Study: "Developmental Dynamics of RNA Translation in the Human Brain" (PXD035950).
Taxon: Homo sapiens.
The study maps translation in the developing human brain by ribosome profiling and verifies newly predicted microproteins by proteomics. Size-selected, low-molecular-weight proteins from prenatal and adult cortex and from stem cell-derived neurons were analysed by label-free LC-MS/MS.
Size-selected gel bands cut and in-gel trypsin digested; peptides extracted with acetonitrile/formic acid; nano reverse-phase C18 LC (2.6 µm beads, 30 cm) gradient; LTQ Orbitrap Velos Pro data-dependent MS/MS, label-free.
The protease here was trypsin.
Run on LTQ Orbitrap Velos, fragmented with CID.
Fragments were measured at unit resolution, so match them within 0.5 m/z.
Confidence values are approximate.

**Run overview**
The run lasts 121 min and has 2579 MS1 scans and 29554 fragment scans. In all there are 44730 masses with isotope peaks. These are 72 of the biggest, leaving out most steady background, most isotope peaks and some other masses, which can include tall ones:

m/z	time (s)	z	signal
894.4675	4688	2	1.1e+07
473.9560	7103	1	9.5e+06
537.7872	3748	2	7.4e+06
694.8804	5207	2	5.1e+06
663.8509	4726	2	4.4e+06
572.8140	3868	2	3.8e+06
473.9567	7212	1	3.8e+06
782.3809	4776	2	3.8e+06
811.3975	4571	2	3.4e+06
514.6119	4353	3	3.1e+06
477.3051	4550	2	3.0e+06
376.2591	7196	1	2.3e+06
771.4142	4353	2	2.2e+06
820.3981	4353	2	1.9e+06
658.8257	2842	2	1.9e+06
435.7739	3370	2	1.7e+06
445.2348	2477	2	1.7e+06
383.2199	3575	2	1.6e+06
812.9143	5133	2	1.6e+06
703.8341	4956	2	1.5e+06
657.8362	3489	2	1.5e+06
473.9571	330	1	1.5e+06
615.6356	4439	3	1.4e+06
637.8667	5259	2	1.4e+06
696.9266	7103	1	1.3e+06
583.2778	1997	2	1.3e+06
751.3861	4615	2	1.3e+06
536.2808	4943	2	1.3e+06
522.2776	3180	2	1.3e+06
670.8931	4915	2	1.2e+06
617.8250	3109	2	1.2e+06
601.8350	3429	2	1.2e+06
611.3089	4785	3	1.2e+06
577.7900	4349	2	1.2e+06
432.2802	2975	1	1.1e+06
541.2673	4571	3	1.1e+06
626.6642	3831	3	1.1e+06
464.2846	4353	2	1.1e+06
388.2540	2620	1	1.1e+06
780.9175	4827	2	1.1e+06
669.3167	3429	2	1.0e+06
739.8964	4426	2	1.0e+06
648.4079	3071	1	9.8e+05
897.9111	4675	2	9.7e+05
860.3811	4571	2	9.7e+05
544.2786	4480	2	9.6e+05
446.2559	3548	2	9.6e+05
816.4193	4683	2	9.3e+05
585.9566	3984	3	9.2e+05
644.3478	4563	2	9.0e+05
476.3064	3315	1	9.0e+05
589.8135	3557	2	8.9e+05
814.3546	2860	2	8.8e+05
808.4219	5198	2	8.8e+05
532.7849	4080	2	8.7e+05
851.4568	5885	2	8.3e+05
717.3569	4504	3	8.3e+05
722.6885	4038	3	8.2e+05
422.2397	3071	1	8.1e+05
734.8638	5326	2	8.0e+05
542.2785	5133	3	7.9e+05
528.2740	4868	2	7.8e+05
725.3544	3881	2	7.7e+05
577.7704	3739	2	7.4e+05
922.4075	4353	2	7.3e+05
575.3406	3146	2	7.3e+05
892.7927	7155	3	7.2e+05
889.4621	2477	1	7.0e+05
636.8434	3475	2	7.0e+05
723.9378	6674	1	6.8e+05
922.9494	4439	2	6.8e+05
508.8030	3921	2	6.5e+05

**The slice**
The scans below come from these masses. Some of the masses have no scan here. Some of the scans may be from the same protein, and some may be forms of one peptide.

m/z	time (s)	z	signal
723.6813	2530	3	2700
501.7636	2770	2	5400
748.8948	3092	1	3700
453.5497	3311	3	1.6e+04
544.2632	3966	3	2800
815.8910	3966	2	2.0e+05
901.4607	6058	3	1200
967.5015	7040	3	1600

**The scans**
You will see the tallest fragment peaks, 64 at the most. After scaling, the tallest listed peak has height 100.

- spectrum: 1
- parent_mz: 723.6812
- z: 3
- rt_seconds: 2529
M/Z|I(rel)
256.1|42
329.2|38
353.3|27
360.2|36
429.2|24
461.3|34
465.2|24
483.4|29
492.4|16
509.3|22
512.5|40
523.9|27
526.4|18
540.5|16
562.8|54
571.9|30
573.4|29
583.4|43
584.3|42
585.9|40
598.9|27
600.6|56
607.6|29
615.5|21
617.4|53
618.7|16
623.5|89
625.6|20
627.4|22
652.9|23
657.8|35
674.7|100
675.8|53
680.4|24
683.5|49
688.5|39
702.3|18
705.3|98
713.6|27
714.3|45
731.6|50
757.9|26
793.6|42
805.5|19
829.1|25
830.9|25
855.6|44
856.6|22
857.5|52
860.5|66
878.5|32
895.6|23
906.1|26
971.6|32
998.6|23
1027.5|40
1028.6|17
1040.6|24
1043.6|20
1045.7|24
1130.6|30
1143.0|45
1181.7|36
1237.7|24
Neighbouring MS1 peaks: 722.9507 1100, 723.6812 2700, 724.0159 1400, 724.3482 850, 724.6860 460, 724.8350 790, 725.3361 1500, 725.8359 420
Plausible peptides:
1. LAAAEGAAGGSGGGPGGAEGGGVTGGAR | 0.99
Protein: Proline-rich protein 36 (PRR36, Q9H6K5)
Interpreted peaks:
- y4, 360.2
- y5, 461.3
- y7, 617.4
- y8, 674.7
- y9, 731.6
- y10, 860.5
- y13, 1045.7
- y14++, 571.9
- y15++, 600.6
- y20++, 757.9
- y21++, 793.6
- y22++, 829.1
- y23++, 857.5
- b3, 256.1
- b14, 1027.5
- b15++, 562.8
- b16, 1181.7
- b22++, 805.5
- b12-H2O, 895.6
- a8, 627.4
- y8 isotope, 675.8

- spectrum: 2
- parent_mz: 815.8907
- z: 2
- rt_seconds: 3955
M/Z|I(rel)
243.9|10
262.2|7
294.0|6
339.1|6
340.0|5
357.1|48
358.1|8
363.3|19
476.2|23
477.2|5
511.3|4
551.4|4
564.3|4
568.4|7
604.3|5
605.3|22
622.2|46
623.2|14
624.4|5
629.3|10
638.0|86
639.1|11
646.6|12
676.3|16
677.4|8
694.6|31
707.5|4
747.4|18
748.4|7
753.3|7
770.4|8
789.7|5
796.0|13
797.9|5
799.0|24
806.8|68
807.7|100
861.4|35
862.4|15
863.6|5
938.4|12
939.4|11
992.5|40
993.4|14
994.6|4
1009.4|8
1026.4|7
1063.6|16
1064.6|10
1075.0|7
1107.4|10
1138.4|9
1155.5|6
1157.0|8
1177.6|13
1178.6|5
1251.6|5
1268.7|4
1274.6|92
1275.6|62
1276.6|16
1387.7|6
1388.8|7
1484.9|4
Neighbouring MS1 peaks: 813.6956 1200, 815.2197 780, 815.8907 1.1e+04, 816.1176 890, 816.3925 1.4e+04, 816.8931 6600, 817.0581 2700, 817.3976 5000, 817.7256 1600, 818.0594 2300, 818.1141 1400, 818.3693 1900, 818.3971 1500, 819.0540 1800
Plausible peptides:
1. QDLPNAMNAAEITDK | 0.99
Protein: ADP-ribosylation factor 1 (ARF1, P84077) (or a close relative)
Interpreted peaks:
- y2, 262.2
- y3, 363.3
- y4, 476.2
- y5, 605.3
- y6, 676.3
- y7, 747.4
- y8, 861.4
- y9, 992.5
- y10, 1063.6
- y11, 1177.6
- y12, 1274.6
- y12++, 638.0
- y13, 1387.7
- y13++, 694.6
- b2, 243.9
- b3, 357.1
- b5, 568.4
- b7, 770.4
- b10, 1026.4
- b11, 1155.5
- b12, 1268.7
- b3-H2O, 339.1
- b5-NH3, 551.4
- b6-NH3, 622.2
- b7-NH3, 753.3
- b9-NH3, 938.4
- b10-NH3, 1009.4
- b11-NH3, 1138.4
- b12-NH3, 1251.6
- precursor-H2O++, 806.8
- precursor-NH3++, 807.7
- b3 isotope, 358.1
- y4 isotope, 477.2
- b6-NH3 isotope, 623.2
- y6 isotope, 677.4
- y7 isotope, 748.4
- y8 isotope, 862.4
- y9 isotope, 993.4
- y10 isotope, 1064.6
- y11 isotope, 1178.6
- y12 isotope, 1275.6

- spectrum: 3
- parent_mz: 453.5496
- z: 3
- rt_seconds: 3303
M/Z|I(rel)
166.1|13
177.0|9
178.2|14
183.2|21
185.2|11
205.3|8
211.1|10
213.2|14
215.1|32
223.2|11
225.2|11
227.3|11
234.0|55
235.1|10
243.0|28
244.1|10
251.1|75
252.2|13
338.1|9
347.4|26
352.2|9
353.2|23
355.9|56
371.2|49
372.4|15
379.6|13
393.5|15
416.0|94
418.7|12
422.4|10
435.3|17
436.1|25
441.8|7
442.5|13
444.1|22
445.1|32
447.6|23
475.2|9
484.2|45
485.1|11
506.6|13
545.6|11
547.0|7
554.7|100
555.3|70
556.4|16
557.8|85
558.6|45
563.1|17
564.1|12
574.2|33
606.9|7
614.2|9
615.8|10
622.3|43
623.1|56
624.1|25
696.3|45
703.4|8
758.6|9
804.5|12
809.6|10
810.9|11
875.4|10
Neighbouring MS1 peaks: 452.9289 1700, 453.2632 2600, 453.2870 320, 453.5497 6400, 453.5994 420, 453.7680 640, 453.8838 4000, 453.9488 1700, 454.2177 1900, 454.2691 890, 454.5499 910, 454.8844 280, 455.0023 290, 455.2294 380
Plausible peptides:
1. KNIEQMDTDHK | 0.80
Protein: Thyroid receptor-interacting protein 11 (TRIP11, Q15643), if the peptide is right
Interpreted peaks:
- y10++, 615.8
- b2-H2O, 225.2
- b3-H2O, 338.1
- a2, 215.1
- b2 or b4++, 243.0
- precursor-H2O+++, 447.6

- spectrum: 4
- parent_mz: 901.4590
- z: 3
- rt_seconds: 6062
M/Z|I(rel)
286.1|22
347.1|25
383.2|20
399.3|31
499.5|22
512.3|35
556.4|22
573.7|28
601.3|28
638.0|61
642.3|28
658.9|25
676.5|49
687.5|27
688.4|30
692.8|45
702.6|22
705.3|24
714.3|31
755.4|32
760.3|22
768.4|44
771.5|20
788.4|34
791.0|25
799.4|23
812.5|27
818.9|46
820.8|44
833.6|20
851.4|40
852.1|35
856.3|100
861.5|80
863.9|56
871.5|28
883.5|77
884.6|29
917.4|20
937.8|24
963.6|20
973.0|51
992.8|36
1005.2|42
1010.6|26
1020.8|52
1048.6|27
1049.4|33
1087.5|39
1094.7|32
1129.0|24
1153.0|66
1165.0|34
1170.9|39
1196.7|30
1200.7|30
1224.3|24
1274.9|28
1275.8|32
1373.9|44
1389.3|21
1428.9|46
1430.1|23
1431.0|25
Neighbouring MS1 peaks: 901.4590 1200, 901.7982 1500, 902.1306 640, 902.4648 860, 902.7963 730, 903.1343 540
Against scan 2, the neutral mass is about 1071.59 Da heavier. Shared peaks include that scan's y6, y8 and y12++. Shifted by that mass: scan 2's b3 to 1428.9 (b13 here).
Plausible peptides:
1. DAVLLVFAN(deam)KQDLPNAMNAAEITDK | 0.55
2. DAVLLVFANKQ(deam)DLPNAMNAAEITDK | 0.20
3. DAVLLVFANKQDLPN(deam)AMNAAEITDK | 0.20
Protein: ADP-ribosylation factor 1 (ARF1, P84077) (or a close relative)
Interpreted peaks (best match):
- y6, 676.5
- y8, 861.5
- y12++, 638.0
- y17++, 937.8
- y18++, 973.0
- y21++, 1153.0
- b4, 399.3
- b5, 512.3
- b11, 1200.7
- b11++, 601.3
- b13, 1428.9
- b15++, 820.8
- b16++, 856.3
- b22++, 1170.9
- b19-H2O++, 1005.2
- b13 isotope, 1430.1

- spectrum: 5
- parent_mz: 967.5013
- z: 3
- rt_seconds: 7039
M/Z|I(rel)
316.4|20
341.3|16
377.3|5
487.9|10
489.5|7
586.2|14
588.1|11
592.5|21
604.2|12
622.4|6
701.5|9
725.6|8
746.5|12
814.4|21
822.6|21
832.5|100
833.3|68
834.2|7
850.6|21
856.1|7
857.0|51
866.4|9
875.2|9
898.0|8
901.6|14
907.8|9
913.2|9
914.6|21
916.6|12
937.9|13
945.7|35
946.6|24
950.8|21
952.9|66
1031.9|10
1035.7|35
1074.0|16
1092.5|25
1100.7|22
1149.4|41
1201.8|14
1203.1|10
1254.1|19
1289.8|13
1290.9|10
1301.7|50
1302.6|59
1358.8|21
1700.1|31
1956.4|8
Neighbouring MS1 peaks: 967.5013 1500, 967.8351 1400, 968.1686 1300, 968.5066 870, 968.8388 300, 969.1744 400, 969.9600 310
Plausible peptides:
1. ALIPSLEGRFEDEELQQILDDIQTK | 0.90
Protein: DNA-directed RNA polymerase II subunit RPB4 (POLR2D, O15514)
Interpreted peaks:
- y4, 489.5
- y7, 832.5
- y8, 945.7
- y9, 1074.0
- y10, 1201.8
- y22++, 1302.6
- y23++, 1358.8
- b9, 937.9
- b15, 1700.1
- b15++, 850.6
- b16++, 914.6
- b17, 1956.4
- b20++, 1149.4
- y6-H2O, 701.5
- b4-H2O, 377.3
- y8 isotope, 946.6

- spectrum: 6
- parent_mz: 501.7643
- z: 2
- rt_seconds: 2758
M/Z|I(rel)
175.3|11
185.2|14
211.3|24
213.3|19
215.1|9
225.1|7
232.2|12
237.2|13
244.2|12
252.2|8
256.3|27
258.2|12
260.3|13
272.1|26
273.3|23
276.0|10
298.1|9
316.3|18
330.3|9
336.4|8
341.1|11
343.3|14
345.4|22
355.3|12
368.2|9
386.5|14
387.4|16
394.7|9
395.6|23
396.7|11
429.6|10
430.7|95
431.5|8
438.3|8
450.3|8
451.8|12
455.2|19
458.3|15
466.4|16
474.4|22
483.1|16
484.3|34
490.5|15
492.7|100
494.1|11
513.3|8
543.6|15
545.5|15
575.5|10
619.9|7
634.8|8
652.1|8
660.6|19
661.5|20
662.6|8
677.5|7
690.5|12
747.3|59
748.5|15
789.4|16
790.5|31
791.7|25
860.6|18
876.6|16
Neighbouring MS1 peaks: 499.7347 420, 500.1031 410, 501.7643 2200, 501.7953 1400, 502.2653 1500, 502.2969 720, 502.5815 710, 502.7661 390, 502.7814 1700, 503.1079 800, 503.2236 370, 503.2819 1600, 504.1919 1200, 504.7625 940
Plausible peptides:
1. AALSDAELGR | 0.99
Protein: Proline-rich protein 36 (PRR36, Q9H6K5)
Interpreted peaks:
- y1, 175.3
- y2, 232.2
- y3, 345.4
- y4, 474.4
- y5, 545.5
- y6, 660.6
- y7, 747.3
- y8, 860.6
- y8++, 430.7
- y9++, 466.4
- b3, 256.3
- b4, 343.3
- b5, 458.3
- precursor-H2O++, 492.7
- y7 isotope, 748.5

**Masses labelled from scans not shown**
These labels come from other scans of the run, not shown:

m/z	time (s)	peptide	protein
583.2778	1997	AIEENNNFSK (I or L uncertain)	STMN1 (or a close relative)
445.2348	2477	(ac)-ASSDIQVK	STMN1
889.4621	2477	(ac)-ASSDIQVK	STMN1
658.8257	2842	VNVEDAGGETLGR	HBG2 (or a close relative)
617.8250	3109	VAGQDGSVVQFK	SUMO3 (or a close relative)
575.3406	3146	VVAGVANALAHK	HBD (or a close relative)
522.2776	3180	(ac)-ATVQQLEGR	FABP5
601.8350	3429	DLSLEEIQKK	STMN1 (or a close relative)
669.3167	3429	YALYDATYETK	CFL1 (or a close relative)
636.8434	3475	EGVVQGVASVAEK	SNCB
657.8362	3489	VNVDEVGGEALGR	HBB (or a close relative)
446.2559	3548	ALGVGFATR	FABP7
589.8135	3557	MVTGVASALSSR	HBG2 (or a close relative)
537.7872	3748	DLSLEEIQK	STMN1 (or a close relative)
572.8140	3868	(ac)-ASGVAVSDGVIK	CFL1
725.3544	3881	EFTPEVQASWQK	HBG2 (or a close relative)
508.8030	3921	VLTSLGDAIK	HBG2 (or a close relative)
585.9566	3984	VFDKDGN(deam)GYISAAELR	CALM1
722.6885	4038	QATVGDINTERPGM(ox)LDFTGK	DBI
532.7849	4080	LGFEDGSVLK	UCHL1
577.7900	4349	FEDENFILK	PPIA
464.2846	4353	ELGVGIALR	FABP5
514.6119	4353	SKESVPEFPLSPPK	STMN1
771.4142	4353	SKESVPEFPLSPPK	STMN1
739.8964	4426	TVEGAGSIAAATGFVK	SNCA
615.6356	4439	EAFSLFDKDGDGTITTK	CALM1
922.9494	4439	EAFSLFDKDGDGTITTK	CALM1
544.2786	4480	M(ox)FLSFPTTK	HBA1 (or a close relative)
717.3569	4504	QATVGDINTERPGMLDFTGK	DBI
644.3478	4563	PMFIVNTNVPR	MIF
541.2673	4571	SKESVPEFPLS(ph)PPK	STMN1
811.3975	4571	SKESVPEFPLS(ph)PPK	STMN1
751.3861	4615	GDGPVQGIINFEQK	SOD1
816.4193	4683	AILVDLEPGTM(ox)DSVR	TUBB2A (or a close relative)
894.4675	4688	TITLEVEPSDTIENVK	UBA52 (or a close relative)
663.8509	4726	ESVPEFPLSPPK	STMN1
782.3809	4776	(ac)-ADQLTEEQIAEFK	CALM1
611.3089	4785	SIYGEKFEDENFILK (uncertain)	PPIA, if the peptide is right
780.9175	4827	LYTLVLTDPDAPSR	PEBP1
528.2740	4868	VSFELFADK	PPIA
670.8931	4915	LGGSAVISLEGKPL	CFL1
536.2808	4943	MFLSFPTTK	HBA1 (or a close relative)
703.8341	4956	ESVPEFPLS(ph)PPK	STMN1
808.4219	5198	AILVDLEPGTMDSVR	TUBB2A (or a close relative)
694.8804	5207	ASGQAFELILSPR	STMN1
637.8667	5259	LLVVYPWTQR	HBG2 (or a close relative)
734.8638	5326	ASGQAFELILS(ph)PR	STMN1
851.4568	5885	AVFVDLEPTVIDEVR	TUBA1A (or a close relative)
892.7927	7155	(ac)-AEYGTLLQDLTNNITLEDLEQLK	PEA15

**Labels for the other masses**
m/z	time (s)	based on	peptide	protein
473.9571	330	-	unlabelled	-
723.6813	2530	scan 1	LAAAEGAAGGSGGGPGGAEGGGVTGGAR	PRR36
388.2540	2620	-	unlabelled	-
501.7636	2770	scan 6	AALSDAELGR	PRR36
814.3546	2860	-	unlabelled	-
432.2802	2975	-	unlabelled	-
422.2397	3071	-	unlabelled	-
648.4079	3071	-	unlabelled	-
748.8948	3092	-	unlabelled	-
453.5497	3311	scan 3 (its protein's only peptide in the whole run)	KNIEQMDTDHK (uncertain)	TRIP11, if the peptide is right (rests on one peptide)
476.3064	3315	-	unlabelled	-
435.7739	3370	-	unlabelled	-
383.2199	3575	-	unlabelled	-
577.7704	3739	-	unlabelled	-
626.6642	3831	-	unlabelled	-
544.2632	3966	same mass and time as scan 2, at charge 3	QDLPNAMNAAEITDK	ARF1 (or a close relative)
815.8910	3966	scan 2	QDLPNAMNAAEITDK	ARF1 (or a close relative)
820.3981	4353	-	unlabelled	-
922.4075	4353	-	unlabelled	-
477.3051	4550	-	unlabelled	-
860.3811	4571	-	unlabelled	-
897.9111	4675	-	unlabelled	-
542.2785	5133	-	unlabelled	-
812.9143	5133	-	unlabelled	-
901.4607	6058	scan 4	DAVLLVFAN(deam)KQDLPNAMNAAEITDK (site uncertain)	ARF1 (or a close relative)
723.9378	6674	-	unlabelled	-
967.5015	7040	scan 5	ALIPSLEGRFEDEELQQILDDIQTK	POLR2D
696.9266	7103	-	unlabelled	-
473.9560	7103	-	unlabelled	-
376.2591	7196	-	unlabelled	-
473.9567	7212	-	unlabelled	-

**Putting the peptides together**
- Scans 1 and 6: 2 peptides of Proline-rich protein 36 (PRR36, Q9H6K5). These scans cover residues 1267-1304 of its 1346 residues.
- Scans 2 and 4: 2 peptides of ADP-ribosylation factor 1 (ARF1, P84077). These scans cover residues 118-142 of its 181 residues. Each could also come from a close relative.